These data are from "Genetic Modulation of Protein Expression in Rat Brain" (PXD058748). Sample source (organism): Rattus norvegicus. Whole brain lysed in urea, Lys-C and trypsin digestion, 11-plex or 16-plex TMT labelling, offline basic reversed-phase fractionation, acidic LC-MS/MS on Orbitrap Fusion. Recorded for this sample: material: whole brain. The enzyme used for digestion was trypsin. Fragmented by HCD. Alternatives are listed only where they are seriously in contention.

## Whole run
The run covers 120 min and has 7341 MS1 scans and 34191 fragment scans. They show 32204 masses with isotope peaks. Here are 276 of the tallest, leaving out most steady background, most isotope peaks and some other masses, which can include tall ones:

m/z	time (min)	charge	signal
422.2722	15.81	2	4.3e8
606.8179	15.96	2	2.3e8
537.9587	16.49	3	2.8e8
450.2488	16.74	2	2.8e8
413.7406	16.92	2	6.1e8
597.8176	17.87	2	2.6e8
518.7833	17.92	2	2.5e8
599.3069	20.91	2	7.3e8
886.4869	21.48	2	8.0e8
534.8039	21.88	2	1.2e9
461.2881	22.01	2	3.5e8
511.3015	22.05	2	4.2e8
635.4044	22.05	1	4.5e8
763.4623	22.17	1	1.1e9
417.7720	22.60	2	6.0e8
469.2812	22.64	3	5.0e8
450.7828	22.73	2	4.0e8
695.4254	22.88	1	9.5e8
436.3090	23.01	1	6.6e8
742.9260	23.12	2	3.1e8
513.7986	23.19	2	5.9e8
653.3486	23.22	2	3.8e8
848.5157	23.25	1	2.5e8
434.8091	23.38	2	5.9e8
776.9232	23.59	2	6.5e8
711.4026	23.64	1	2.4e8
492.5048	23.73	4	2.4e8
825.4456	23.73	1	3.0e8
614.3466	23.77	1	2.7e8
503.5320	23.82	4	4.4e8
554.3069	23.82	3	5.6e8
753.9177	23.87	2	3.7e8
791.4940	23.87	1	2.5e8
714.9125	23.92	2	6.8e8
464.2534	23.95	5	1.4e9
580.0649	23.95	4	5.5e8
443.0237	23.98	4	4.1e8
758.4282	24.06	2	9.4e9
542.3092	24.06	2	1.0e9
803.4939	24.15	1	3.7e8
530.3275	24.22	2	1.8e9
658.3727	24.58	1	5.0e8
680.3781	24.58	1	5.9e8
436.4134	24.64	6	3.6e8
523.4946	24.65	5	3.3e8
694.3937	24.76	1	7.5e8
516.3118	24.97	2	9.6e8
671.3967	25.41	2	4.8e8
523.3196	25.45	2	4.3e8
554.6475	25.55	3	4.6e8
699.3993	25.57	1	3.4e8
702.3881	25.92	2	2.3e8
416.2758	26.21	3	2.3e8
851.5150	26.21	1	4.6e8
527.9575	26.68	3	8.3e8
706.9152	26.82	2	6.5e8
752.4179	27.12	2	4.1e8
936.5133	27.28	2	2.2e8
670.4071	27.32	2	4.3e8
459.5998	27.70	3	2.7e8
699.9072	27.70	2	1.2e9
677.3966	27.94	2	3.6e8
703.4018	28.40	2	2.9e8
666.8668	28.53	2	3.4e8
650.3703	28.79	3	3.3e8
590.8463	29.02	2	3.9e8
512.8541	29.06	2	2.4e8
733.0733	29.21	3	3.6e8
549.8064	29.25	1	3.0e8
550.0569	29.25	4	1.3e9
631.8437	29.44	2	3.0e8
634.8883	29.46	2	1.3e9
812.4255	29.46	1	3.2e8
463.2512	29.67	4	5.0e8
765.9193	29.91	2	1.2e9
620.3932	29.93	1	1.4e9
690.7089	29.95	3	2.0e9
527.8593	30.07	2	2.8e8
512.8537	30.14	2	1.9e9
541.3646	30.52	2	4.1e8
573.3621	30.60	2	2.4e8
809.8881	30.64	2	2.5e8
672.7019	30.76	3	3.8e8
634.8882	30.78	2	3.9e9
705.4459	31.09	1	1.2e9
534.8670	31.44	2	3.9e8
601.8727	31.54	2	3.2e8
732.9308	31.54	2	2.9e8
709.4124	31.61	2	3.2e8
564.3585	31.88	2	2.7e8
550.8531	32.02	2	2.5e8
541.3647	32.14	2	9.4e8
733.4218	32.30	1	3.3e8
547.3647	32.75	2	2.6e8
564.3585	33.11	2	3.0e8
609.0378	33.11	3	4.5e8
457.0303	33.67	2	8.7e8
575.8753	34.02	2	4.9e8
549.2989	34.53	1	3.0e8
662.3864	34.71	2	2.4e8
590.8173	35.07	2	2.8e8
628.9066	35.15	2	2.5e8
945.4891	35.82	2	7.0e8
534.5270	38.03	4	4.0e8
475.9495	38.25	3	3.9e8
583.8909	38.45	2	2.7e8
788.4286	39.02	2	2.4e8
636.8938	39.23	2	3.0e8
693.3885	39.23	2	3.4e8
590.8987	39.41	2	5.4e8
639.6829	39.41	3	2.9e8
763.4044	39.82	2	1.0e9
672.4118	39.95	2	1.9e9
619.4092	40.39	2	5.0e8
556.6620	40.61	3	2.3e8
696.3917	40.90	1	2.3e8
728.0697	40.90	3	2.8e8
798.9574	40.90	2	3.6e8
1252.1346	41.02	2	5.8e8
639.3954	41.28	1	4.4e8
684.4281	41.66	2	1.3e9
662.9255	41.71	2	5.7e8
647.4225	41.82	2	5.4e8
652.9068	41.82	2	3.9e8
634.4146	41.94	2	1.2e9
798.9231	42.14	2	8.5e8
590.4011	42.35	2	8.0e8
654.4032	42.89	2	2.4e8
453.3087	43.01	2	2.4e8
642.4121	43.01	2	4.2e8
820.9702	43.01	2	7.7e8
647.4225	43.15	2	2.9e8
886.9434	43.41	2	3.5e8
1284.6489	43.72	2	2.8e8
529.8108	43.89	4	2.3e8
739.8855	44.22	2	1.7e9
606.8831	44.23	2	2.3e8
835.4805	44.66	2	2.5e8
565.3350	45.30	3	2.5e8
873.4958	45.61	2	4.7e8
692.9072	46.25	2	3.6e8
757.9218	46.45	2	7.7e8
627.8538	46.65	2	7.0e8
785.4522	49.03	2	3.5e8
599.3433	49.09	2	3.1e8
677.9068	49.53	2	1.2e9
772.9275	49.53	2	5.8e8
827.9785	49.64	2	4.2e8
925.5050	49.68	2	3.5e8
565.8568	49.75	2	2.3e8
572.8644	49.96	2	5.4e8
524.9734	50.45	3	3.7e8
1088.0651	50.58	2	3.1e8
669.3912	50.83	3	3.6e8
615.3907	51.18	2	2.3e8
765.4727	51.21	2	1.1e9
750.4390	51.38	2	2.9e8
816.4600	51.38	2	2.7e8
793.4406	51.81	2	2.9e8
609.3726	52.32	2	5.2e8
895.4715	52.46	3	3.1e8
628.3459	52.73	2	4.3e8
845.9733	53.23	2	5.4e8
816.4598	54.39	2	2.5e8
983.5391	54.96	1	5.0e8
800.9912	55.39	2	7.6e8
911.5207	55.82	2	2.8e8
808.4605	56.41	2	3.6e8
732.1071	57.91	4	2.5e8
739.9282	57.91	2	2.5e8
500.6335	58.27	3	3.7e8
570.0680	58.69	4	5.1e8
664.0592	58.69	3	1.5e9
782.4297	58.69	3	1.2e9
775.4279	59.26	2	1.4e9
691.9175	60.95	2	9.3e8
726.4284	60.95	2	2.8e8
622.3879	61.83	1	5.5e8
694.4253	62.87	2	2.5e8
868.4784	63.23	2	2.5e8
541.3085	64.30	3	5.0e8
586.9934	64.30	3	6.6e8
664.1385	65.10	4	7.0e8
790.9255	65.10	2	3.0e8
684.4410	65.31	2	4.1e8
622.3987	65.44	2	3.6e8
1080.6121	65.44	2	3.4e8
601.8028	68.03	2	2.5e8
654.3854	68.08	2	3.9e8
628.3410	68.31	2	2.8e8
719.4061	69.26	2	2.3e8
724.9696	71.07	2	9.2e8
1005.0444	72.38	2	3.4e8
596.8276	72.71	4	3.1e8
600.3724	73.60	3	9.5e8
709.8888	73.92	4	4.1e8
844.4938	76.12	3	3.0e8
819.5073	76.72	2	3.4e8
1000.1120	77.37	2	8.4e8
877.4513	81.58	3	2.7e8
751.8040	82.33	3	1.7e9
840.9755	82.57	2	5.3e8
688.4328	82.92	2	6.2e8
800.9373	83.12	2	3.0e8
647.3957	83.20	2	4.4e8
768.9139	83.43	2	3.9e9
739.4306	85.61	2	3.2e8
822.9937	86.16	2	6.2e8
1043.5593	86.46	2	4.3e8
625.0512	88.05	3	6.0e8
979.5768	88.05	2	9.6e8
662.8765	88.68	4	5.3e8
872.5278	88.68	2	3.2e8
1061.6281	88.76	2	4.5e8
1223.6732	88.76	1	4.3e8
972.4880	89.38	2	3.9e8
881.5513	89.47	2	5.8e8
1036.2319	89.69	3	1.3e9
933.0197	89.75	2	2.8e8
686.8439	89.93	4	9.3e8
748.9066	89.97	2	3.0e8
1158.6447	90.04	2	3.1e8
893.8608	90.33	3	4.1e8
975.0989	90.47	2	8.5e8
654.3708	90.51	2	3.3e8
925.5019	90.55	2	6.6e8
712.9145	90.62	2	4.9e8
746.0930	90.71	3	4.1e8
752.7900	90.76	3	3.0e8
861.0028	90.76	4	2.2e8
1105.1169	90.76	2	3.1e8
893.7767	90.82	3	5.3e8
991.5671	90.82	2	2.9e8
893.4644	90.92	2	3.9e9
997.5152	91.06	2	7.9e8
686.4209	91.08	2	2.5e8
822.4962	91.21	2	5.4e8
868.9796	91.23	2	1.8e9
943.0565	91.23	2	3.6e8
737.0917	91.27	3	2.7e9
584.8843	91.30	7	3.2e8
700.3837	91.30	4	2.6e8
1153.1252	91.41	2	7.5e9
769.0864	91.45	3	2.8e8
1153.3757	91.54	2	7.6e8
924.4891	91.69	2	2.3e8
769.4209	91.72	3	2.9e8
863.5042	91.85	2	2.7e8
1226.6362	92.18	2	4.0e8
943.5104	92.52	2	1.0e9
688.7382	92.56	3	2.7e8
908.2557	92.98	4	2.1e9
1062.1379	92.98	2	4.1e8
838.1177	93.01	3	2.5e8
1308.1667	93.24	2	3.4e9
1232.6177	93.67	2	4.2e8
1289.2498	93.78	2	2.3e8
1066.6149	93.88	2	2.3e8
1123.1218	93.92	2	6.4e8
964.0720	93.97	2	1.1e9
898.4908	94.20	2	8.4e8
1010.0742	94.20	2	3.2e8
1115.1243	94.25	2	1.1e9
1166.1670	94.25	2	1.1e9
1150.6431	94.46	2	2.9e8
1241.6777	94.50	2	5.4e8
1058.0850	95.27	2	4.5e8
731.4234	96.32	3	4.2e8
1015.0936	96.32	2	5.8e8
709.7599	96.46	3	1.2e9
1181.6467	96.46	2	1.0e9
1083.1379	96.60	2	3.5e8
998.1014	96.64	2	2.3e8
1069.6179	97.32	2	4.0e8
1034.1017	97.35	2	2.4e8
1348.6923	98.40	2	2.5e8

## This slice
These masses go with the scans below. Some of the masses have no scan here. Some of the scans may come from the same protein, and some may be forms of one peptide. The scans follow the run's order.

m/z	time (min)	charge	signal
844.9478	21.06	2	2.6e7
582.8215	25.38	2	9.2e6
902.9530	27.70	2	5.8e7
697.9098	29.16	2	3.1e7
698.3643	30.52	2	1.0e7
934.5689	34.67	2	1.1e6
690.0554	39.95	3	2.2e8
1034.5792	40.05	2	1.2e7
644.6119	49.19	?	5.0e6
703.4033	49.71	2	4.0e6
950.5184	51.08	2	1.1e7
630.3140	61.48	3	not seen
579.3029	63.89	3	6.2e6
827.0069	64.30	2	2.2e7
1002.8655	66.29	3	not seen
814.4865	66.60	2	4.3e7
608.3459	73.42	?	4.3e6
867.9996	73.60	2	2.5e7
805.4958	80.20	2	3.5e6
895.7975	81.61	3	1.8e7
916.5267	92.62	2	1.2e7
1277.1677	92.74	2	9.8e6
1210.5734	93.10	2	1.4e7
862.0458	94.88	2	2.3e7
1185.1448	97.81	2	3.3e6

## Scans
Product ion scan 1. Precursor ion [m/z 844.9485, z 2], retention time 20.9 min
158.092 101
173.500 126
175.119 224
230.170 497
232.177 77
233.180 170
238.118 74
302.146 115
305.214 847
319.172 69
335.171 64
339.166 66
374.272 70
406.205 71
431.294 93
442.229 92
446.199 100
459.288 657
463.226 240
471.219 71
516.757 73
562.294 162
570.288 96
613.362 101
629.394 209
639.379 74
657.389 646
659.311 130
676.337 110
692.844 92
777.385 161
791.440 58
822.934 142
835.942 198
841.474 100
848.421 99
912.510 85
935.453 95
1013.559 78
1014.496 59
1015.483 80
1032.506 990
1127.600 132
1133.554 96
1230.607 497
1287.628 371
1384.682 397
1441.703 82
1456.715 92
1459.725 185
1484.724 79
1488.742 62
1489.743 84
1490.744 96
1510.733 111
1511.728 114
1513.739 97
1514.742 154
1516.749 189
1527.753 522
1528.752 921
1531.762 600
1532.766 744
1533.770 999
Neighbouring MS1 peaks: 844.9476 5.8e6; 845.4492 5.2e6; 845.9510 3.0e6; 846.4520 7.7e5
Fragment matches: 175.119 y1 +R; 319.172 y3 +SG; 406.205 y4 +S; 463.226 y5 +G; 562.294 y6 +V; 676.337 y7 +N; 777.385 y8 +T; 848.421 y9 +A; 935.453 y10 +S; 1032.506 y11 +P; 516.757 y11^2; 1133.554 y12 +T; 1230.607 y13 +P; 1287.628 y14 +G; 459.288 b2 +[TMTpro]-PG; 657.389 b4 +PT; 841.474 b6 +PS; 912.510 b7 +A; 1013.559 b8 +T; 1127.600 b9 +N; 158.092 y1-NH3; 302.146 y3-NH3; 446.199 y5-NH3; 659.311 y7-NH3; 1014.496 y11-H2O; 1015.483 y11-NH3; 639.379 b4-H2O; 374.272 a1; 431.294 a2; 629.394 a4; 835.942 parent-H2O^2; 471.219 internal PSATN; 570.288 internal PSATNV; 305.214 cleaved tag
Putative peptide: [TMTpro]-PGPTPSATNVGSSGR (99%)
Source protein: Protein transport protein Sec61 subunit beta (Sec61b, F7F271)

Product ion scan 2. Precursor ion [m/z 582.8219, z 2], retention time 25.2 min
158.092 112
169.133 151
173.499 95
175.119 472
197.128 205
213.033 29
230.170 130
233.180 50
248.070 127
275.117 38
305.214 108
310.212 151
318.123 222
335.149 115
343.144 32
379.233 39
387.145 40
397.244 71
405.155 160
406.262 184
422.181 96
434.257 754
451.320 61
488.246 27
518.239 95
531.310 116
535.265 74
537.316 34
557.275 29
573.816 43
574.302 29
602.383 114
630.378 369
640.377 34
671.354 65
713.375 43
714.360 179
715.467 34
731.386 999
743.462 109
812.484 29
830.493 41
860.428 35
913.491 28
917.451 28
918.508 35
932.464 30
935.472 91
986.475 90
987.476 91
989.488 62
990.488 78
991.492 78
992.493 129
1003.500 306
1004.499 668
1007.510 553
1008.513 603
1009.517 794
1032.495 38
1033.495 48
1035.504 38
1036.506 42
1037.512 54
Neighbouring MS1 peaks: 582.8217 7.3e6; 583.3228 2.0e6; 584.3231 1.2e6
Fragment matches: 175.119 y1 +R; 335.149 y2 +C[Carbamidomethyl]; 422.181 y3 +S; 535.265 y4 +L; 731.386 y6 +PV; 434.257 b1 +[TMTpro]-E; 531.310 b2 +P; 630.378 b3 +V; 743.462 b4 +L; 830.493 b5 +S; 158.092 y1-NH3; 318.123 y2-NH3; 405.155 y3-NH3; 518.239 y4-NH3; 713.375 y6-H2O; 714.360 y6-NH3; 812.484 b5-H2O; 406.262 a1; 602.383 a3; 715.467 a4; 573.816 parent-H2O^2; 169.133 internal PV-CO; 197.128 internal PV; 248.070 internal SC[Carbamidomethyl]; 310.212 internal PVL; 397.244 internal PVLS; 557.275 internal PVLSC[Carbamidomethyl]; 305.214 cleaved tag
Putative peptide: [TMTpro]-EPVLSC[Carbamidomethyl]R (99%)
Source protein: Ciliary neurotrophic factor receptor subunit alpha (Cntfr, Q08406)

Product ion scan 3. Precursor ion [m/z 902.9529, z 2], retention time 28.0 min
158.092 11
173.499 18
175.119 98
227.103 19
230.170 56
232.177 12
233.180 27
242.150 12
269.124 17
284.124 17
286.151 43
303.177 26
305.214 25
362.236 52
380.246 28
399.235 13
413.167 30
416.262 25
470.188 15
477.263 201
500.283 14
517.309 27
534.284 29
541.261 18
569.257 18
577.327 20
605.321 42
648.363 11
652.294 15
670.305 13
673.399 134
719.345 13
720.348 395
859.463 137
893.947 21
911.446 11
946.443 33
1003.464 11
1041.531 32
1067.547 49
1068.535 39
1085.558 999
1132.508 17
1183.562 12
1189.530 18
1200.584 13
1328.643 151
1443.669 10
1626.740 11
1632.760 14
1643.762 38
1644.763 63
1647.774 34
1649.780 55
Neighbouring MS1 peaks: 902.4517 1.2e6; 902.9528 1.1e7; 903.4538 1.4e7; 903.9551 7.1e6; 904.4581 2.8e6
Fragment matches: 175.119 y1 +R; 303.177 y2 +Q; 416.262 y3 +L; 517.309 y4 +T; 673.399 y6 +GV; 859.463 y8 +GE; 1085.558 y10 +PE; 1200.584 y11 +D; 1328.643 y13 +GA; 1443.669 y14 +D; 362.236 b1 +[TMTpro]-G; 477.263 b2 +D; 534.284 b3 +G; 605.321 b4 +A; 720.348 b5 +D; 946.443 b7 +PE; 1003.464 b8 +G; 1132.508 b9 +E; 1189.530 b10 +G; 158.092 y1-NH3; 286.151 y2-NH3; 399.235 y3-NH3; 500.283 y4-NH3; 1067.547 y10-H2O; 1068.535 y10-NH3; 1183.562 y11-NH3; 577.327 a4; 893.947 parent-H2O^2; 227.103 internal PE; 242.150 internal LQ; 284.124 internal ADP; 413.167 internal ADPE; 470.188 internal PEGEG; 569.257 internal PEGEGV; 305.214 cleaved tag
Putative peptide: [TMTpro]-GDGADPEGEGVTLQR (99%)
Source protein: Large neutral amino acids transporter small subunit 1 (Slc7a5, Q63016)

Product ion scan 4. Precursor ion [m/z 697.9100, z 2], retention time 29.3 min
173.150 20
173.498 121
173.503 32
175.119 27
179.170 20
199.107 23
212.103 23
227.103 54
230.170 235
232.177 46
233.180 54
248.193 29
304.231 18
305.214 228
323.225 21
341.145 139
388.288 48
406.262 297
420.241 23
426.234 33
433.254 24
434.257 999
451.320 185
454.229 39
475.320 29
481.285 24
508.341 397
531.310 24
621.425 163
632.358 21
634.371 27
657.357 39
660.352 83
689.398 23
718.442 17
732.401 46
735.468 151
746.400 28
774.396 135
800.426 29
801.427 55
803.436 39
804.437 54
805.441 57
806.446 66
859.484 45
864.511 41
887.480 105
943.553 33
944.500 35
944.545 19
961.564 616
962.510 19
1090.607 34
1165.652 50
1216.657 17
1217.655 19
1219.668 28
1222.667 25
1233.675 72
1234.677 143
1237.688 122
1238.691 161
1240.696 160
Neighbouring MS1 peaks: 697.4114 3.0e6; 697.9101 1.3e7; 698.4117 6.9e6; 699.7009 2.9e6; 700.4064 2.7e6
Fragment matches: 451.320 y1 +K[TMTpro]; 508.341 y2 +G; 621.425 y3 +L; 735.468 y4 +N; 864.511 y5 +E; 961.564 y6 +P; 481.285 y6^2; 434.257 b1 +[TMTpro]-E; 531.310 b2 +P; 660.352 b3 +E; 774.396 b4 +N; 887.480 b5 +L; 944.500 b6 +G; 718.442 y4-NH3; 943.553 y6-H2O; 944.545 y6-NH3; 406.262 a1; 632.358 a3; 746.400 a4; 859.484 a5; 689.398 parent-NH3^2; 199.107 internal PE-CO; 227.103 internal PE; 341.145 internal PEN; 454.229 internal PENL; 305.214 cleaved tag
Putative peptide: [TMTpro]-EPENLGK[TMTpro] (99%)
Source protein: Synaptotagmin-2 (Syt2, P29101)

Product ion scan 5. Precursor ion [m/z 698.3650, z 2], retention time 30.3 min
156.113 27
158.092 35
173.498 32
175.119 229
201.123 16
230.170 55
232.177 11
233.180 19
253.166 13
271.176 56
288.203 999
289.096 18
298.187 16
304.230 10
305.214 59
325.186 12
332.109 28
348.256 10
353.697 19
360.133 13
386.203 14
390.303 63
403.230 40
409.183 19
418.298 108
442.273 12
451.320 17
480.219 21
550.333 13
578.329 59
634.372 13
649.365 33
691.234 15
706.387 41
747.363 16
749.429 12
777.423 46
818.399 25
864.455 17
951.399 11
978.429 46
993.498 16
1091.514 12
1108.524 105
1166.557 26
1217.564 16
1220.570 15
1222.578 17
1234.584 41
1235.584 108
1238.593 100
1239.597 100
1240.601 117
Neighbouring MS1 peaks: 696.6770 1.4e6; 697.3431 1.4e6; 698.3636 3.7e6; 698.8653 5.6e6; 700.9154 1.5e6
Fragment matches: 175.119 y1 +R; 288.203 y2 +I; 403.230 y3 +D; 747.363 y7; 818.399 y8 +A; 978.429 y9 +C[Carbamidomethyl]; 418.298 b1 +[TMTpro]-L; 578.329 b2 +C[Carbamidomethyl]; 649.365 b3 +A; 706.387 b4 +G; 777.423 b5 +A; 864.455 b6 +S; 993.498 b7 +E; 1108.524 b8 +D; 158.092 y1-NH3; 271.176 y2-NH3; 386.203 y3-NH3; 390.303 a1; 550.333 a2; 749.429 a5; 289.096 internal C[Carbamidomethyl]AG; 332.109 internal SED; 360.133 internal C[Carbamidomethyl]AGA; 305.214 cleaved tag
Putative peptide: [TMTpro]-LC[Carbamidomethyl]AGASEDIR (99%)
Source protein: Unconventional myosin-VI (Myo6, A0A8I6ACM8)

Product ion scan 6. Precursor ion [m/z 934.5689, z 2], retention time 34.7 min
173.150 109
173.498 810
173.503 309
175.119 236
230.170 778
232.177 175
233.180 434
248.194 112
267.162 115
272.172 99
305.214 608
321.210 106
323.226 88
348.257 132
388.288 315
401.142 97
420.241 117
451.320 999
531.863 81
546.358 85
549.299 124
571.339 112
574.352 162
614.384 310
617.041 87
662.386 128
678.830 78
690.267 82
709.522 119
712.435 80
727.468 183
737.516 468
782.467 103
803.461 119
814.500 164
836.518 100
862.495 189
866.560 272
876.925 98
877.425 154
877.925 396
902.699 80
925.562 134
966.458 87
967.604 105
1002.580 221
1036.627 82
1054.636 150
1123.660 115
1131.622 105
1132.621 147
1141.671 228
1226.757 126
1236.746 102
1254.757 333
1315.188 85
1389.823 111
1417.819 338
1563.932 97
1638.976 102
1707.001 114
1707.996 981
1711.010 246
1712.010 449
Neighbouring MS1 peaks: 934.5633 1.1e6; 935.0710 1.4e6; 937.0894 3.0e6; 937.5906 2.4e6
Fragment matches: 451.320 y1 +K[TMTpro]; 614.384 y2 +Y; 727.468 y3 +L; 814.500 y4 +S; 1002.580 y6 +TS; 1131.622 y7 +E; 737.516 b1 +[TMTpro]-K[TMTpro]; 866.560 b2 +E; 967.604 b3 +T; 1054.636 b4 +S; 1141.671 b5 +S; 571.339 b5^2; 1254.757 b6 +L; 1417.819 b7 +Y; 1036.627 b4-H2O; 1123.660 b5-H2O; 1236.746 b6-H2O; 709.522 a1; 1226.757 a6; 1389.823 a7; 925.562 parent-H2O^2; 305.214 cleaved tag; 1132.621 y7 13C
Putative peptide: [TMTpro]-K[TMTpro]ETSSLYK[TMTpro] (99%)
Source protein: Glioblastoma amplified sequence (Nipsnap2, Q5RK08)

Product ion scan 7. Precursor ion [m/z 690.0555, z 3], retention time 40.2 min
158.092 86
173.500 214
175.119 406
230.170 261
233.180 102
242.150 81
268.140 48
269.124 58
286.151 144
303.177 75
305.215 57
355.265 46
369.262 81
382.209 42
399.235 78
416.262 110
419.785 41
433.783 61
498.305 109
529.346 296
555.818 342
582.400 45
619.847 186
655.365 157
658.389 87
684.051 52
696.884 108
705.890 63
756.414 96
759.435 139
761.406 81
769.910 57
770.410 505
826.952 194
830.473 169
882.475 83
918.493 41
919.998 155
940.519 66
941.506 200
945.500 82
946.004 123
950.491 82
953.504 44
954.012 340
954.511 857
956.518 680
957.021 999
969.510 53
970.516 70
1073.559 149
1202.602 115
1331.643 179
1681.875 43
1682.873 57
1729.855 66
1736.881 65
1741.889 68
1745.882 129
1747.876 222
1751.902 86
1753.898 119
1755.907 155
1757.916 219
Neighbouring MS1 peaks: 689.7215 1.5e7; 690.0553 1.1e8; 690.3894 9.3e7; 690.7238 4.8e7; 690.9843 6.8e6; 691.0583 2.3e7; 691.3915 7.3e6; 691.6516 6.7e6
Fragment matches: 175.119 y1 +R; 303.177 y2 +Q; 416.262 y3 +L; 529.346 y4 +I; 658.389 y5 +E; 759.435 y6 +T; 830.473 y7 +A; 1073.559 y9 +DQ; 1202.602 y10 +E; 1331.643 y11 +E; 369.262 b1^2 +[TMTpro]-K[TMTpro]; 433.783 b2^2 +E; 498.305 b3^2 +E; 555.818 b4^2 +D; 619.847 b5^2 +Q; 655.365 b6^2 +A; 705.890 b7^2 +T; 770.410 b8^2 +E; 826.952 b9^2 +I; 158.092 y1-NH3; 286.151 y2-NH3; 399.235 y3-NH3; 940.519 y8-H2O; 941.506 y8-NH3; 696.884 b7-H2O^2; 761.406 b8-H2O^2; 684.051 parent-H2O^3; 242.150 internal LQ; 305.215 cleaved tag
Putative peptide: [TMTpro]-K[TMTpro]EEDQATEILQR (99%)
Source protein: Solute carrier family 2, facilitated glucose transporter member 3 (Slc2a3, Q07647)

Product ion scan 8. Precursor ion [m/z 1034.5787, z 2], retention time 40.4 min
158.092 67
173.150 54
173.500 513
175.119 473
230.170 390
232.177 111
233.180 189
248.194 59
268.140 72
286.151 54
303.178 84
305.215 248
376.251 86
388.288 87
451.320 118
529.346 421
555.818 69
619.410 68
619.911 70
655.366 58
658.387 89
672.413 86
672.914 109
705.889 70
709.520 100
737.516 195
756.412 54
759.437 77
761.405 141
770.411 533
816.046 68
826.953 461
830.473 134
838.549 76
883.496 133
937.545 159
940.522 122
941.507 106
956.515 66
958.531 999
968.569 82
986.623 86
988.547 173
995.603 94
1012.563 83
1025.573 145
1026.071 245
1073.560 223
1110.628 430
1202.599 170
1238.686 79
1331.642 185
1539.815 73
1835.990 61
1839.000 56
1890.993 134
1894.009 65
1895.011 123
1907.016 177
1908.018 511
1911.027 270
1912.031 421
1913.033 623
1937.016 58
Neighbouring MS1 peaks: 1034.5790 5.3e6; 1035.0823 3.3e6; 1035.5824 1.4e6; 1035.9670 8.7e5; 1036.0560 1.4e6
The same neutral mass as scan 7, in a different charge state and at about the same time. Shared peaks include that scan's y2, y4, y5, y6, y7, y9, y10 and y11.
Fragment matches: 175.119 y1 +R; 303.178 y2 +Q; 529.346 y4 +IL; 658.387 y5 +E; 759.437 y6 +T; 830.473 y7 +A; 958.531 y8 +Q; 1073.560 y9 +D; 1202.599 y10 +E; 1331.642 y11 +E; 737.516 b1 +[TMTpro]-K[TMTpro]; 995.603 b3 +EE; 1110.628 b4 +D; 1238.686 b5 +Q; 655.366 b6^2 +A; 705.889 b7^2 +T; 1539.815 b8 +E; 770.411 b8^2; 826.953 b9^2 +I; 883.496 b10^2 +L; 158.092 y1-NH3; 286.151 y2-NH3; 940.522 y8-H2O; 941.507 y8-NH3; 761.405 b8-H2O^2; 709.520 a1; 1025.573 parent-H2O^2; 1026.071 parent-NH3^2; 305.215 cleaved tag
Putative peptide: [TMTpro]-K[TMTpro]EEDQATEILQR (99%)
Source protein: Solute carrier family 2, facilitated glucose transporter member 3 (Slc2a3, Q07647)

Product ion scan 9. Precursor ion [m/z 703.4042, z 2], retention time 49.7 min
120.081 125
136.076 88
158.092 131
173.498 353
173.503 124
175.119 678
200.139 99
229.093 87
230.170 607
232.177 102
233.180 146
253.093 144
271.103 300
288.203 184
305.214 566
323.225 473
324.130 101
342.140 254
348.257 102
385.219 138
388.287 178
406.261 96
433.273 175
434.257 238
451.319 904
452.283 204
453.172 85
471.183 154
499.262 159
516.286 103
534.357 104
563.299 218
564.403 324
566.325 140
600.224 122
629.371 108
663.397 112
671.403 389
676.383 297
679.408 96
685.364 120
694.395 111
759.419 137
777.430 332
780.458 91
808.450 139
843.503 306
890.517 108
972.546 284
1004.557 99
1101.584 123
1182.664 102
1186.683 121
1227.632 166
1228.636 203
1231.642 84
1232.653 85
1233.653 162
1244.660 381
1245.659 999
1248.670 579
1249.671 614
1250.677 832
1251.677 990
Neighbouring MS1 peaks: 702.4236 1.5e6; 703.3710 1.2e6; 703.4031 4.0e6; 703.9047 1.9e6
Fragment matches: 175.119 y1 +R; 288.203 y2 +I; 516.286 y4 +NN; 629.371 y5 +L; 843.503 y7 +LT; 972.546 y8 +E; 434.257 b1 +[TMTpro]-E; 563.299 b2 +E; 676.383 b3 +L; 777.430 b4 +T; 890.517 b5 +L; 1004.557 b6 +N; 158.092 y1-NH3; 385.219 y3-NH3; 499.262 y4-NH3; 759.419 b4-H2O; 406.261 a1; 694.395 parent-H2O^2; 305.214 cleaved tag
Putative peptide: [TMTpro]-EELTLNNIR (99%)
Source protein: ATP-dependent RNA helicase DDX25 (Ddx25, Q9QY16)

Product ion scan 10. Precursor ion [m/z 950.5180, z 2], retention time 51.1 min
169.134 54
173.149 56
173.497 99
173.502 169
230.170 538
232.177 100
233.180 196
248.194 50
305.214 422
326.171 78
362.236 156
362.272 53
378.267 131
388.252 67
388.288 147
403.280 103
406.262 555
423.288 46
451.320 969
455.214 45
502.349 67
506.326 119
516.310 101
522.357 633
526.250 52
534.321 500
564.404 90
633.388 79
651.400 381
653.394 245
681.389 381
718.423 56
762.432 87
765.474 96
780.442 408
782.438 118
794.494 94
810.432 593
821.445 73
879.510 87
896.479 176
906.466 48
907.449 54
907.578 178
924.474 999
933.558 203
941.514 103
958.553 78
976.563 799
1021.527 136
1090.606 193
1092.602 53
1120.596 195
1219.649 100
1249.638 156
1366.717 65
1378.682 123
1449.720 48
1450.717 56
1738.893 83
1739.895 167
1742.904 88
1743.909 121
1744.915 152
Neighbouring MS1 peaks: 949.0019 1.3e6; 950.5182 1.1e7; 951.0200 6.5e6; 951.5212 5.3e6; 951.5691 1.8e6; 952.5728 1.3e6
Fragment matches: 451.320 y1 +K[TMTpro]; 522.357 y2 +A; 651.400 y3 +E; 780.442 y4 +E; 879.510 y5 +V; 976.563 y6 +P; 1090.606 y7 +N; 1219.649 y8 +E; 1366.717 y9 +F; 406.262 b1 +[TMTpro]-T; 534.321 b2 +Q; 681.389 b3 +F; 810.432 b4 +E; 924.474 b5 +N; 1021.527 b6 +P; 1120.596 b7 +V; 1249.638 b8 +E; 1378.682 b9 +E; 1449.720 b10 +A; 633.388 y3-H2O; 762.432 y4-H2O; 958.553 y6-H2O; 516.310 b2-H2O; 906.466 b5-H2O; 907.449 b5-NH3; 378.267 a1; 506.326 a2; 653.394 a3; 782.438 a4; 896.479 a5; 1092.602 a7; 941.514 parent-H2O^2; 326.171 internal PVE; 455.214 internal PVEE; 526.250 internal PVEEA; 305.214 cleaved tag; 1450.717 b10 13C
Putative peptide: [TMTpro]-TQFENPVEEAK[TMTpro] (99%)
Source protein: Membrane-associated guanylate kinase, WW and PDZ domain-containing protein 3 (Magi3, Q9JK71)

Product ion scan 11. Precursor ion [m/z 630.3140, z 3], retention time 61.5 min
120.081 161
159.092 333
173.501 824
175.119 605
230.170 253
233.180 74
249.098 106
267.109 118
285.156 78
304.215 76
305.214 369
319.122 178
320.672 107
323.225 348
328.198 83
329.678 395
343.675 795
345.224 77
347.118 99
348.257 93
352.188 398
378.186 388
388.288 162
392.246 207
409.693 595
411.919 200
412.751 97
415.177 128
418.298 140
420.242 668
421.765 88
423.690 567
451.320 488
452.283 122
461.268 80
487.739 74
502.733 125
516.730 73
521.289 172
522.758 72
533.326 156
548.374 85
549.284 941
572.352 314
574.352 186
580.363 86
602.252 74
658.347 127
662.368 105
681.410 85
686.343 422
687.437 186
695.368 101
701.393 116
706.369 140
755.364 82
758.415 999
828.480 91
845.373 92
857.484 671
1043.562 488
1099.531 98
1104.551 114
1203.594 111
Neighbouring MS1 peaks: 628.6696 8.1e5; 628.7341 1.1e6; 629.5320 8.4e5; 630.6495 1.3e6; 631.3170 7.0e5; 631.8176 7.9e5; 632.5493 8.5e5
Fragment matches: 175.119 y1 +R; 345.224 y3 +GL; 572.352 y5 +LN; 701.393 y6 +E; 758.415 y7 +G; 857.484 y8 +V; 1043.562 y9 +W; 1203.594 y10 +C[Carbamidomethyl]; 420.242 b1 +[TMTpro]-D; 549.284 b2 +E; 686.343 b3 +H; 343.675 b3^2; 423.690 b4^2 +C[Carbamidomethyl]; 516.730 b5^2 +W; 328.198 y3-NH3; 392.246 a1; 521.289 a2; 658.347 a3; 249.098 internal EH-H2O; 267.109 internal EH; 285.156 internal LNG; 319.122 internal C[Carbamidomethyl]W-CO; 347.118 internal C[Carbamidomethyl]W; 159.092 W immonium; 305.214 cleaved tag
Putative peptide: [TMTpro]-DEHC[Carbamidomethyl]WVGELNGLR (99%)
Source protein: Small G protein signaling modulator 3 (Sgsm3, Q6P6R7)

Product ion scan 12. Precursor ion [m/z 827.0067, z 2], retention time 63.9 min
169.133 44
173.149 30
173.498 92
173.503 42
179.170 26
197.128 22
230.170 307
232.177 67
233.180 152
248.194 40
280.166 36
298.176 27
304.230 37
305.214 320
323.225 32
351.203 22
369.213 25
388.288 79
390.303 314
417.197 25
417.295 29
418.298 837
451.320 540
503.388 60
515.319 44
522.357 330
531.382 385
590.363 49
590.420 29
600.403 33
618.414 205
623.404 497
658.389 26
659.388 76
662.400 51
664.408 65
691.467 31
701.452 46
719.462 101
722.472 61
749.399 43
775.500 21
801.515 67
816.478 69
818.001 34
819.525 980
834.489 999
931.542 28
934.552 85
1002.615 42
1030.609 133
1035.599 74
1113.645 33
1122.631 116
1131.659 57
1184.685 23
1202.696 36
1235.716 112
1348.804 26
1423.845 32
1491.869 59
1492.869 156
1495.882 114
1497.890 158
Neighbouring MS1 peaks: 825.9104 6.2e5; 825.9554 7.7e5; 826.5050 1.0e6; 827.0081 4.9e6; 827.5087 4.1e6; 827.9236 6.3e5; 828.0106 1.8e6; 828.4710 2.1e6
Fragment matches: 451.320 y1 +K[TMTpro]; 522.357 y2 +A; 623.404 y3 +T; 722.472 y4 +V; 819.525 y5 +P; 934.552 y6 +D; 1035.599 y7 +T; 1122.631 y8 +S; 1235.716 y9 +L; 418.298 b1 +[TMTpro]-L; 531.382 b2 +L; 618.414 b3 +S; 719.462 b4 +T; 834.489 b5 +D; 931.542 b6 +P; 1030.609 b7 +V; 1131.659 b8 +T; 1202.696 b9 +A; 801.515 y5-H2O; 600.403 b3-H2O; 701.452 b4-H2O; 816.478 b5-H2O; 1113.645 b8-H2O; 1184.685 b9-H2O; 390.303 a1; 503.388 a2; 590.420 a3; 691.467 a4; 1002.615 a7; 818.001 parent-H2O^2; 169.133 internal PV-CO; 197.128 internal PV; 280.166 internal PVT-H2O; 298.176 internal PVT; 369.213 internal PVTA; 417.197 internal LSTD; 305.214 cleaved tag
Putative peptide: [TMTpro]-LLSTDPVTAK[TMTpro] (99%)
Source protein: AP-2 complex subunit beta (Ap2b1, P62944)

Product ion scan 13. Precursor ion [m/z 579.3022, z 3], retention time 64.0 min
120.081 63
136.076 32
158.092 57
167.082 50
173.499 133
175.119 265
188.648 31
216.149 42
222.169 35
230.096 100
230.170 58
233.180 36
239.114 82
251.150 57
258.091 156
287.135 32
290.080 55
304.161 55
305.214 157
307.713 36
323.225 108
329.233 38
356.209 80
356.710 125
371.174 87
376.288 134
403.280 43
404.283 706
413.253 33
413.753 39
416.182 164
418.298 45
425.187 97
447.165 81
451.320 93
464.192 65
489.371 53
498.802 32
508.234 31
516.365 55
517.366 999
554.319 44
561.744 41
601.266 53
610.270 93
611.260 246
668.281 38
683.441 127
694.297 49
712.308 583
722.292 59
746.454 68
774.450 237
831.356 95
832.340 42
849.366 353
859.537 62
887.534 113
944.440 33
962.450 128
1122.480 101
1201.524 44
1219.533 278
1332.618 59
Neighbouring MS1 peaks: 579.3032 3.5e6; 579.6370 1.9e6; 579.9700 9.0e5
Fragment matches: 175.119 y1 +R; 304.161 y2 +E; 464.192 y3 +C[Carbamidomethyl]; 611.260 y4 +F; 712.308 y5 +T; 849.366 y6 +H; 425.187 y6^2; 962.450 y7 +L; 1122.480 y8 +C[Carbamidomethyl]; 561.744 y8^2; 1219.533 y9 +P; 610.270 y9^2; 1332.618 y10 +L; 404.283 b1 +[TMTpro]-V; 517.366 b2 +L; 774.450 b4 +PC[Carbamidomethyl]; 887.534 b5 +L; 158.092 y1-NH3; 287.135 y2-NH3; 447.165 y3-NH3; 694.297 y5-H2O; 831.356 y6-H2O; 832.340 y6-NH3; 416.182 y6-H2O^2; 944.440 y7-H2O; 1201.524 y9-H2O; 601.266 y9-H2O^2; 554.319 b7-H2O^2; 376.288 a1; 489.371 a2; 746.454 a4; 859.537 a5; 230.096 internal PC[Carbamidomethyl]-CO; 239.114 internal HT; 251.150 internal LH; 258.091 internal PC[Carbamidomethyl]; 290.080 internal C[Carbamidomethyl]E; 371.174 internal LPC[Carbamidomethyl]; 508.234 internal PC[Carbamidomethyl]LH; 120.081 F immonium; 305.214 cleaved tag
Putative peptide: [TMTpro]-VLPC[Carbamidomethyl]LHTFC[Carbamidomethyl]ER (99%)
Source protein: Tripartite motif-containing protein 2 (Trim2, D3ZQG6) (or a close relative)

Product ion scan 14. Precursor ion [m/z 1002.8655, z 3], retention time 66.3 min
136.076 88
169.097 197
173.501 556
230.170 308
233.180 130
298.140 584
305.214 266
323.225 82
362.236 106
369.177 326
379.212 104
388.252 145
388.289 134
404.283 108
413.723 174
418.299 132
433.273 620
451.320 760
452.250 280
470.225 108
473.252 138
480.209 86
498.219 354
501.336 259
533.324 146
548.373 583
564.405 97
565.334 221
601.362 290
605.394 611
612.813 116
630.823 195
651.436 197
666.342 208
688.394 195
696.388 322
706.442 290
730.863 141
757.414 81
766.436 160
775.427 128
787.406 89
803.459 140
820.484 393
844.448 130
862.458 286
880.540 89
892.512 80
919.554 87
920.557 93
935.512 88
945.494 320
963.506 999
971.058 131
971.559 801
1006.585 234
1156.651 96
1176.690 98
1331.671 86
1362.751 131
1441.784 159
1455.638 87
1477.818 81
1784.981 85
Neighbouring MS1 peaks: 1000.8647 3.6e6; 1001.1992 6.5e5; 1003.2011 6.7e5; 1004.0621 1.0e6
Fragment matches: 451.320 y1 +K[TMTpro]; 548.373 y2 +P; 605.394 y3 +G; 706.442 y4 +T; 820.484 y5 +N; 919.554 y6 +V; 1006.585 y7 +S; 1176.690 y9 +GI; 1362.751 y11 +GE; 362.236 b1 +[TMTpro]-G; 433.273 b2 +A; 601.362 b4 +PA; 688.394 b5 +S; 775.427 b6 +S; 862.458 b7 +S; 963.506 b8 +T; 1331.671 b12; 803.459 y5-NH3; 757.414 b6-H2O; 844.448 b7-H2O; 945.494 b8-H2O; 935.512 a8; 169.097 internal AP; 298.140 internal PAE; 369.177 internal PAEA; 498.219 internal PAEAE; 305.214 cleaved tag; 920.557 y6 13C
Putative peptide: [TMTpro]-GAPASSSTPAEAELAGEGISVNTGPK[TMTpro] (99%)
Source protein: Phosducin-like protein (Pdcl, Q63737)

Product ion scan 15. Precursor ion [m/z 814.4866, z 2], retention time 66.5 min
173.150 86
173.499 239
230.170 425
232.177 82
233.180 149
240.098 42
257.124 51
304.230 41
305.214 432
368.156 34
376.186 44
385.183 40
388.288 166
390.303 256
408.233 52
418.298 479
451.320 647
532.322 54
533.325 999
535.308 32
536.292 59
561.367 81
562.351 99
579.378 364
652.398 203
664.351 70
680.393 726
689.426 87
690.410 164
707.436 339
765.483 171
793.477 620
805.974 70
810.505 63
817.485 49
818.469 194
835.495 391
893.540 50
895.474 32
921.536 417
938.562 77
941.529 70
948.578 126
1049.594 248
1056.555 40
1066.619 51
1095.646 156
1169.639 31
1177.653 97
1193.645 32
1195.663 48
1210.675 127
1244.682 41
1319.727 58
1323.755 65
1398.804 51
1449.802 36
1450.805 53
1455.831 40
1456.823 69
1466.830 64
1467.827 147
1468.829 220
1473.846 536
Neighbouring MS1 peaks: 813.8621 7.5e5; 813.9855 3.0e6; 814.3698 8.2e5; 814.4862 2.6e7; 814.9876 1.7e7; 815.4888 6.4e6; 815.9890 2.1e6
Fragment matches: 451.320 y1 +K[TMTpro]; 579.378 y2 +Q; 707.436 y3 +Q; 835.495 y4 +Q; 948.578 y5 +I; 1095.646 y6 +F; 1210.675 y7 +D; 418.298 b1 +[TMTpro]-L; 533.325 b2 +D; 680.393 b3 +F; 793.477 b4 +I; 921.536 b5 +Q; 1049.594 b6 +Q; 1177.653 b7 +Q; 561.367 y2-H2O; 562.351 y2-NH3; 689.426 y3-H2O; 690.410 y3-NH3; 817.485 y4-H2O; 818.469 y4-NH3; 1193.645 y7-NH3; 390.303 a1; 652.398 a3; 765.483 a4; 893.540 a5; 805.974 parent-NH3^2; 257.124 internal QQ; 376.186 internal DFI; 385.183 internal QQQ; 305.214 cleaved tag
Putative peptide: [TMTpro]-LDFIQQQK[TMTpro] (99%)
Source protein: Olfactory marker protein (Omp, P08523)

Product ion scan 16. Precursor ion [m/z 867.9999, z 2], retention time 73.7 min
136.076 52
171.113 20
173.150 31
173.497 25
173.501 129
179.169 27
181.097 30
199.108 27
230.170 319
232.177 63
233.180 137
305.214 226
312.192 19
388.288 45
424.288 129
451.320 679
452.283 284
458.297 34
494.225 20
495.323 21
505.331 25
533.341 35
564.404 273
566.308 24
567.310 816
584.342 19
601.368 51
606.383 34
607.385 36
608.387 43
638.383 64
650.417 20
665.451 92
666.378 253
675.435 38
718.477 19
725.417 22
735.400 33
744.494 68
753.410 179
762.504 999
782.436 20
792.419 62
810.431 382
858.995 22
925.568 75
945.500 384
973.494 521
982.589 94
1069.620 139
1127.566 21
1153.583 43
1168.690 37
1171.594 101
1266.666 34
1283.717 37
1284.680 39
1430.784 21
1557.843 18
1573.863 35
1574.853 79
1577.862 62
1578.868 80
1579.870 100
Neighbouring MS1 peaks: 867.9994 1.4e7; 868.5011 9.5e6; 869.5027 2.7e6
Fragment matches: 451.320 y1 +K[TMTpro]; 564.404 y2 +I; 665.451 y3 +T; 762.504 y4 +P; 925.568 y5 +Y; 982.589 y6 +G; 1069.620 y7 +S; 1168.690 y8 +V; 1283.717 y9 +D; 452.283 b1 +[TMTpro]-F; 567.310 b2 +D; 666.378 b3 +V; 753.410 b4 +S; 810.431 b5 +G; 973.494 b6 +Y; 1171.594 b8 +PT; 1284.680 b9 +I; 744.494 y4-H2O; 735.400 b4-H2O; 792.419 b5-H2O; 1153.583 b8-H2O; 1266.666 b9-H2O; 424.288 a1; 638.383 a3; 725.417 a4; 782.436 a5; 945.500 a6; 858.995 parent-H2O^2; 171.113 internal PT-CO; 181.097 internal PT-H2O; 199.108 internal PT; 312.192 internal PTI; 136.076 Y immonium; 305.214 cleaved tag
Putative peptide: [TMTpro]-FDVSGYPTIK[TMTpro] (50%); alternatively [TMTpro]-FDVSGYPTLK[TMTpro] (50%)
Source protein: Protein disulfide-isomerase A4 (Pdia4, P38659)

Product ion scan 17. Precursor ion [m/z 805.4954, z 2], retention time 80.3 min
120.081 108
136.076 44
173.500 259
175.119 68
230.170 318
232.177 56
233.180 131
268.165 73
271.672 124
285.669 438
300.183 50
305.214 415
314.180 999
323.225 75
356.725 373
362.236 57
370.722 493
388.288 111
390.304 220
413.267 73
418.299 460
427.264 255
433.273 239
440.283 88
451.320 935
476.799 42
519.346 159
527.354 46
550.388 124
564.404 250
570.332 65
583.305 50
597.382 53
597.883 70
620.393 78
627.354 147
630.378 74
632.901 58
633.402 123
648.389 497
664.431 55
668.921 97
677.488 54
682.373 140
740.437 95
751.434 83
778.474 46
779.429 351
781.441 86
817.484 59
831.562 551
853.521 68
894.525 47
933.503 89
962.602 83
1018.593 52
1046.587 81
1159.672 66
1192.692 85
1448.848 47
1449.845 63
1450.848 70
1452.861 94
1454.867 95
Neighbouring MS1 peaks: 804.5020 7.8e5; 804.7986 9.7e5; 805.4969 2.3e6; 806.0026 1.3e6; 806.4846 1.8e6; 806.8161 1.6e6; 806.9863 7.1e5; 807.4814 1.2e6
Fragment matches: 451.320 y1 +K[TMTpro]; 564.404 y2 +I; 677.488 y3 +I; 831.562 y5 +PG; 962.602 y6 +M; 1192.692 y8 +TE; 418.299 b1 +[TMTpro]-I; 519.346 b2 +T; 648.389 b3 +E; 779.429 b4 +M; 933.503 b6 +PG; 1046.587 b7 +I; 1159.672 b8 +I; 630.378 b3-H2O; 390.304 a1; 620.393 a3; 751.434 a4; 1018.593 a7; 268.165 internal PGI; 305.214 cleaved tag
Putative peptide: [TMTpro]-ITEMPGIIK[TMTpro] (99%)
Source protein: DnaJ heat shock protein family (Hsp40) member C13 (Dnajc13, A0A8I6AFJ7)

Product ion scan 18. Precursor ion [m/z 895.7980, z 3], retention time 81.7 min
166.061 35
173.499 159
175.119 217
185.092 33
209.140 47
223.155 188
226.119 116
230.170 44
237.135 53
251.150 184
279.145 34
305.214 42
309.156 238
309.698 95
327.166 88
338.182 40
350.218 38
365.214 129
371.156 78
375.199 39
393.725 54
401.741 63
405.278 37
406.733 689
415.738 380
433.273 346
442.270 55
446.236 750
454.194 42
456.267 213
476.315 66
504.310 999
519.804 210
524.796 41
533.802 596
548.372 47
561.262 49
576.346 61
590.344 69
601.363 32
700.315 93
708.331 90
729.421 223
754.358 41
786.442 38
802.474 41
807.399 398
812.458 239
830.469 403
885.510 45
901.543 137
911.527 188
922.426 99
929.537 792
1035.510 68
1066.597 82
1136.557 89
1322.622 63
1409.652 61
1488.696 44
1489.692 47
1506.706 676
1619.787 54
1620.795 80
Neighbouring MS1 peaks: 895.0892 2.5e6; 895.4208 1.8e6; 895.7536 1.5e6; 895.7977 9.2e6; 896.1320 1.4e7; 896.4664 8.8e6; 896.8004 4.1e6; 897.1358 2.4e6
Fragment matches: 175.119 y1 +R; 375.199 y3 +AE; 446.236 y4 +A; 561.262 y5 +D; 708.331 y6 +F; 807.399 y7 +V; 922.426 y8 +D; 1035.510 y9 +L; 1136.557 y10 +T; 1322.622 y12 +GE; 1409.652 y13 +S; 1506.706 y14 +P; 1619.787 y15 +L; 433.273 b1 +[TMTpro]-Q; 504.310 b2 +A; 601.363 b3 +P; 729.421 b4 +Q; 830.469 b5 +T; 929.537 b6 +V; 1066.597 b7 +H; 533.802 b7^2; 590.344 b8^2 +L; 1488.696 y14-H2O; 1489.692 y14-NH3; 812.458 b5-H2O; 911.527 b6-H2O; 524.796 b7-H2O^2; 405.278 a1; 476.315 a2; 802.474 a5; 901.543 a6; 185.092 internal PS; 209.140 internal VH-CO; 223.155 internal HL-CO; 226.119 internal PQ; 237.135 internal VH; 251.150 internal HL; 309.156 internal PQT-H2O; 327.166 internal PQT; 338.182 internal TVH; 350.218 internal VHL; 371.156 internal PSGE; 305.214 cleaved tag; 1620.795 y15 13C
Putative peptide: [TMTpro]-QAPQTVHLPSGETLDVFDAAER (99%)
Source protein: Cytoplasmic aconitate hydratase (Aco1, Q63270)

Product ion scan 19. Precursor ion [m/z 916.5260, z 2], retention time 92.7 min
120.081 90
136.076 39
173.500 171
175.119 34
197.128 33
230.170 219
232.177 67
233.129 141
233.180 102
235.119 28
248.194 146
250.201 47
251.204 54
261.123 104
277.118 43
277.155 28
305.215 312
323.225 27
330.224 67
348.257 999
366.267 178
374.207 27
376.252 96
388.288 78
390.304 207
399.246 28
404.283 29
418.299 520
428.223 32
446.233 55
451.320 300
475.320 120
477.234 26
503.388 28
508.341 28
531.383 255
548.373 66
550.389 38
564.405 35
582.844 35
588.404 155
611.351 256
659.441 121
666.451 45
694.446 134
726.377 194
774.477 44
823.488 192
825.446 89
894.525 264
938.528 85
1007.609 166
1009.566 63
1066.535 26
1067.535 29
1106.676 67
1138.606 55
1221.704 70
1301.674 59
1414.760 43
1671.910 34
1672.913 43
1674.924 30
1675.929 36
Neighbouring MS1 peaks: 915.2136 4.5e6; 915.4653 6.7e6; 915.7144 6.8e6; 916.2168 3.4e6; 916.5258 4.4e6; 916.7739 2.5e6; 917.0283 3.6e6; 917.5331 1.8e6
Fragment matches: 451.320 y1 +K[TMTpro]; 611.351 y2 +C[Carbamidomethyl]; 726.377 y3 +D; 825.446 y4 +V; 938.528 y5 +L; 1009.566 y6 +A; 1138.606 y7 +E; 1301.674 y8 +Y; 1414.760 y9 +L; 418.299 b1 +[TMTpro]-L; 531.383 b2 +L; 694.446 b3 +Y; 823.488 b4 +E; 894.525 b5 +A; 1007.609 b6 +L; 1106.676 b7 +V; 1221.704 b8 +D; 390.304 a1; 503.388 a2; 666.451 a3; 277.155 internal LY; 477.234 internal LYEA; 136.076 Y immonium; 305.215 cleaved tag
Putative peptide: [TMTpro]-LLYEALVDC[Carbamidomethyl]K[TMTpro] (99%)
Source protein: Eukaryotic translation initiation factor 3 subunit M (Eif3m, A6HNV6)

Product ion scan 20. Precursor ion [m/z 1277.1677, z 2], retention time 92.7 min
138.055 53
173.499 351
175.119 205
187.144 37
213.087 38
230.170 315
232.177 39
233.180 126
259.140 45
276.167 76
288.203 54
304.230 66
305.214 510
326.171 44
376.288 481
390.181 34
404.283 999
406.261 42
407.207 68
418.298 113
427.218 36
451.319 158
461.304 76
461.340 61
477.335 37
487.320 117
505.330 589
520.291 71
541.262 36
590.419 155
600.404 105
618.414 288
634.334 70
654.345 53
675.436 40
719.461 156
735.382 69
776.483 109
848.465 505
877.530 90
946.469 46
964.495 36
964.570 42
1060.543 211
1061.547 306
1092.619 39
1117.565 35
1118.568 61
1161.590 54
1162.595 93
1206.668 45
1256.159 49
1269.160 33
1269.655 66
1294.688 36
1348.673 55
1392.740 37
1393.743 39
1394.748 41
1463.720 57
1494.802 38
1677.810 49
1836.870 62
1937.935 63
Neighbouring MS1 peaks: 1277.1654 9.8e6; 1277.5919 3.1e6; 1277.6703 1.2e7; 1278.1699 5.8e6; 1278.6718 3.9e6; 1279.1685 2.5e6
Fragment matches: 175.119 y1 +R; 276.167 y2 +T; 407.207 y3 +M; 520.291 y4 +L; 634.334 y5 +N; 735.382 y6 +T; 848.465 y7 +L; 1060.543 y9 +PD; 1161.590 y10 +T; 404.283 b1 +[TMTpro]-V; 505.330 b2 +T; 618.414 b3 +I; 719.461 b4 +T; 776.483 b5 +G; 877.530 b6 +T; 964.570 b7 +S; 1092.619 b8 +Q; 1206.668 b9 +N; 1392.740 b10 +W; 259.140 y2-NH3; 390.181 y3-NH3; 946.469 y8-NH3; 487.320 b2-H2O; 600.404 b3-H2O; 376.288 a1; 477.335 a2; 590.419 a3; 213.087 internal PD; 326.171 internal PDL; 427.218 internal TPDL; 541.262 internal PDLTN; 654.345 internal PDLTNL; 305.214 cleaved tag; 1393.743 b10 13C; 1394.748 b10 13C2
Putative peptide: [TMTpro]-VTITGTSQNWTPDLTNLMTR (99%)
Source protein: Olfactory marker protein (Omp, P08523)

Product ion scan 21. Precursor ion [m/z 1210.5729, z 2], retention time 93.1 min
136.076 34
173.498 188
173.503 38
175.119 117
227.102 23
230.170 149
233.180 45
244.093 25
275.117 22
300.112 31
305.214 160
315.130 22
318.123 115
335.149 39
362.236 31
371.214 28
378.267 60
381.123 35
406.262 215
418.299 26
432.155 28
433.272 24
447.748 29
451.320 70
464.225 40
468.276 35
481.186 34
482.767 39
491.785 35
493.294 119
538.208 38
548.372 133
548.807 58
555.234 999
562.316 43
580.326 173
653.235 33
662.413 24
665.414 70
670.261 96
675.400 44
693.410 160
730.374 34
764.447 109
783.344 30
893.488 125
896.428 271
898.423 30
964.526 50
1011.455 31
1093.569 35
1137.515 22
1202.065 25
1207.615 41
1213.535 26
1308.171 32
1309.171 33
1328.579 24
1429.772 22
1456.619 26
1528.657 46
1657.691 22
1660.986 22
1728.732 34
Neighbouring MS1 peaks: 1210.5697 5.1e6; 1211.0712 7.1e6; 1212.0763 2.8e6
Fragment matches: 175.119 y1 +R; 335.149 y2 +C[Carbamidomethyl]; 555.234 y4 +GY; 670.261 y5 +D; 783.344 y6 +I; 896.428 y7 +L; 1011.455 y8 +D; 1213.535 y10 +MA; 1456.619 y12 +EN; 406.262 b1 +[TMTpro]-T; 493.294 b2 +S; 580.326 b3 +S; 693.410 b4 +L; 764.447 b5 +A; 893.488 b6 +E; 964.526 b7 +A; 1093.569 b8 +E; 1207.615 b9 +N; 318.123 y2-NH3; 481.186 y3-NH3; 538.208 y4-NH3; 653.235 y5-NH3; 562.316 b3-H2O; 675.400 b4-H2O; 378.267 a1; 665.414 a4; 1202.065 parent-NH3^2; 244.093 internal EN; 315.130 internal AEN; 381.123 internal GYC[Carbamidomethyl]; 432.155 internal NMAD; 136.076 Y immonium; 305.214 cleaved tag
Putative peptide: [TMTpro]-TSSLAEAENMADLIDGYC[Carbamidomethyl]R (99%)
Source protein: Protein-tyrosine kinase 2-beta (Ptk2b, P70600)

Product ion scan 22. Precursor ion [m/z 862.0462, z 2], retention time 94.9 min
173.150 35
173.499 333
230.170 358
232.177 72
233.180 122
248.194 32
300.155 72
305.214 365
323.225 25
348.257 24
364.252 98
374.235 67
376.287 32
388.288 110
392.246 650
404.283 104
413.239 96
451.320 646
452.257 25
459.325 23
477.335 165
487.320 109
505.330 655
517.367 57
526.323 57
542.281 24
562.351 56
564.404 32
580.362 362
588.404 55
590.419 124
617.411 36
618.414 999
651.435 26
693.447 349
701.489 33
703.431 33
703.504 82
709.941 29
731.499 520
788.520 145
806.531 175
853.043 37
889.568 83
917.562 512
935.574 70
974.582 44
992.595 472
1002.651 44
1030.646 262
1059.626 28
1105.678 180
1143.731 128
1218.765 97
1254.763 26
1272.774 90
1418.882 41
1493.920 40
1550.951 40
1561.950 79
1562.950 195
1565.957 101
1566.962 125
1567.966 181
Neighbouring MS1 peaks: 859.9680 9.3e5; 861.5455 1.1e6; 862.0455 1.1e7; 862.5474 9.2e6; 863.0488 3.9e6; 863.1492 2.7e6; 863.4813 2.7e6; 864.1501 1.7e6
Fragment matches: 451.320 y1 +K[TMTpro]; 580.362 y2 +E; 693.447 y3 +L; 806.531 y4 +I; 935.574 y5 +E; 992.595 y6 +G; 1105.678 y7 +I; 1218.765 y8 +L; 392.246 b1 +[TMTpro]-S; 505.330 b2 +I; 618.414 b3 +L; 731.499 b4 +I; 788.520 b5 +G; 917.562 b6 +E; 1030.646 b7 +I; 1143.731 b8 +L; 1272.774 b9 +E; 562.351 y2-H2O; 974.582 y6-H2O; 487.320 b2-H2O; 1254.763 b9-H2O; 364.252 a1; 477.335 a2; 590.419 a3; 703.504 a4; 889.568 a6; 1002.651 a7; 853.043 parent-H2O^2; 300.155 internal IGE; 413.239 internal LIGE; 305.214 cleaved tag
Putative peptide: [TMTpro]-SILIGEILEK[TMTpro] (99%)
Source protein: mRNA cap guanine-N(7) methyltransferase (Rnmt, Q5U2U7)

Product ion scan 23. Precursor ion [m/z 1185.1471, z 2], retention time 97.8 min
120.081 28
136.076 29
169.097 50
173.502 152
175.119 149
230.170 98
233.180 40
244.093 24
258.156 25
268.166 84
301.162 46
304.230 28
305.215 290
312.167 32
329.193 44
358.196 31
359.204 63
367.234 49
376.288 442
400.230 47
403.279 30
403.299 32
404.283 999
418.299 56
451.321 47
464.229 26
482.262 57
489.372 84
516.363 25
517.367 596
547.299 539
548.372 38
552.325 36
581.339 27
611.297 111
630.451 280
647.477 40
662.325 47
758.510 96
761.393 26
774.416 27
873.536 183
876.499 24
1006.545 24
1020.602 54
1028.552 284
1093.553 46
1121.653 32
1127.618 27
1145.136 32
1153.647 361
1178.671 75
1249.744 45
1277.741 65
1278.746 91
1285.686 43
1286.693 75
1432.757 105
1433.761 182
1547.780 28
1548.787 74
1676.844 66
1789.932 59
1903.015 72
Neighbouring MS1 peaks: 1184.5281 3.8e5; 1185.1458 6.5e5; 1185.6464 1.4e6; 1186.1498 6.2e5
Fragment matches: 175.119 y1 +R; 464.229 y4 +AAM[Oxidation]; 611.297 y5 +F; 404.283 b1 +[TMTpro]-V; 517.367 b2 +I; 630.451 b3 +L; 758.510 b4 +Q; 873.536 b5 +D; 1020.602 b6 +F; 1121.653 b7 +T; 1178.671 b8 +G; 1277.741 b9 +V; 258.156 y2-CH4SO; 329.193 y3-CH4SO; 400.230 y4-CH4SO; 547.299 y5-CH4SO; 662.325 y6-CH4SO; 761.393 y7-CH4SO; 1028.552 y10-CH4SO; 1127.618 y11-CH4SO; 1285.686 y13-CH4SO; 1432.757 y14-CH4SO; 1547.780 y15-CH4SO; 376.288 a1; 489.372 a2; 1249.744 a9; 169.097 internal PA; 244.093 internal QD; 268.166 internal VPA; 367.234 internal VPAV; 482.262 internal PAVVD; 120.081 F immonium; 305.215 cleaved tag; 1278.746 b9 13C; 1433.761 y14-CH4SO 13C
Putative peptide: [TMTpro]-VILQDFTGVPAVVDFAAM[Oxidation]R (99%)
Source protein: Cytoplasmic aconitate hydratase (Aco1, Q63270)

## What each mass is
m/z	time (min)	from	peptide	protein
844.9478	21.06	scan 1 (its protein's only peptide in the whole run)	[TMTpro]-PGPTPSATNVGSSGR	Sec61b (rests on one peptide)
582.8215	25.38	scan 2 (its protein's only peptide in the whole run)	[TMTpro]-EPVLSC[Carbamidomethyl]R	Cntfr (rests on one peptide)
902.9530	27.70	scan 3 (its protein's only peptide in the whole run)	[TMTpro]-GDGADPEGEGVTLQR	Slc7a5 (rests on one peptide)
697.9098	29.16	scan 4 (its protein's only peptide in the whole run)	[TMTpro]-EPENLGK[TMTpro]	Syt2 (rests on one peptide)
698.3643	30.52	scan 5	[TMTpro]-LC[Carbamidomethyl]AGASEDIR	Myo6
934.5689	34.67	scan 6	[TMTpro]-K[TMTpro]ETSSLYK[TMTpro]	Nipsnap2
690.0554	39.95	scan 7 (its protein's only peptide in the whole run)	[TMTpro]-K[TMTpro]EEDQATEILQR	Slc2a3 (rests on one peptide)
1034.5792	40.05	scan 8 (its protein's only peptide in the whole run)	[TMTpro]-K[TMTpro]EEDQATEILQR	Slc2a3 (rests on one peptide)
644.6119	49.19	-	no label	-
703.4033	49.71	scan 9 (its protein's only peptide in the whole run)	[TMTpro]-EELTLNNIR	Ddx25 (rests on one peptide)
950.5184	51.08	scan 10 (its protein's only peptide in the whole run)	[TMTpro]-TQFENPVEEAK[TMTpro]	Magi3 (rests on one peptide)
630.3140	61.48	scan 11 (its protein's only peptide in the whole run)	[TMTpro]-DEHC[Carbamidomethyl]WVGELNGLR	Sgsm3 (rests on one peptide)
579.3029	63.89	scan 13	[TMTpro]-VLPC[Carbamidomethyl]LHTFC[Carbamidomethyl]ER	Trim2 (or a close relative)
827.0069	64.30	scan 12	[TMTpro]-LLSTDPVTAK[TMTpro]	Ap2b1
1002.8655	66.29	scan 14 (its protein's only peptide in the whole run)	[TMTpro]-GAPASSSTPAEAELAGEGISVNTGPK[TMTpro]	Pdcl (rests on one peptide)
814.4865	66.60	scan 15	[TMTpro]-LDFIQQQK[TMTpro]	Omp
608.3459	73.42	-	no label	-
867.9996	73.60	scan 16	[TMTpro]-FDVSGYPTIK[TMTpro] (I or L uncertain)	Pdia4
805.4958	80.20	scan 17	[TMTpro]-ITEMPGIIK[TMTpro]	Dnajc13
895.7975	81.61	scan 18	[TMTpro]-QAPQTVHLPSGETLDVFDAAER	Aco1
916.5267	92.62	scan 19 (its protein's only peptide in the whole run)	[TMTpro]-LLYEALVDC[Carbamidomethyl]K[TMTpro]	Eif3m (rests on one peptide)
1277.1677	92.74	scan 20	[TMTpro]-VTITGTSQNWTPDLTNLMTR	Omp
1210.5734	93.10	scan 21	[TMTpro]-TSSLAEAENMADLIDGYC[Carbamidomethyl]R	Ptk2b
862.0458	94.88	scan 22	[TMTpro]-SILIGEILEK[TMTpro]	Rnmt
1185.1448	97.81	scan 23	[TMTpro]-VILQDFTGVPAVVDFAAM[Oxidation]R	Aco1

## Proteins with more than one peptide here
- Scans 15 and 20: 2 peptides of Olfactory marker protein (Omp, P08523). These scans cover residues 55-62 and 78-97 of its 163 residues.
- Scans 18 and 23: 2 peptides of Cytoplasmic aconitate hydratase (Aco1, Q63270). These scans cover residues 83-101 and 737-758 of its 889 residues.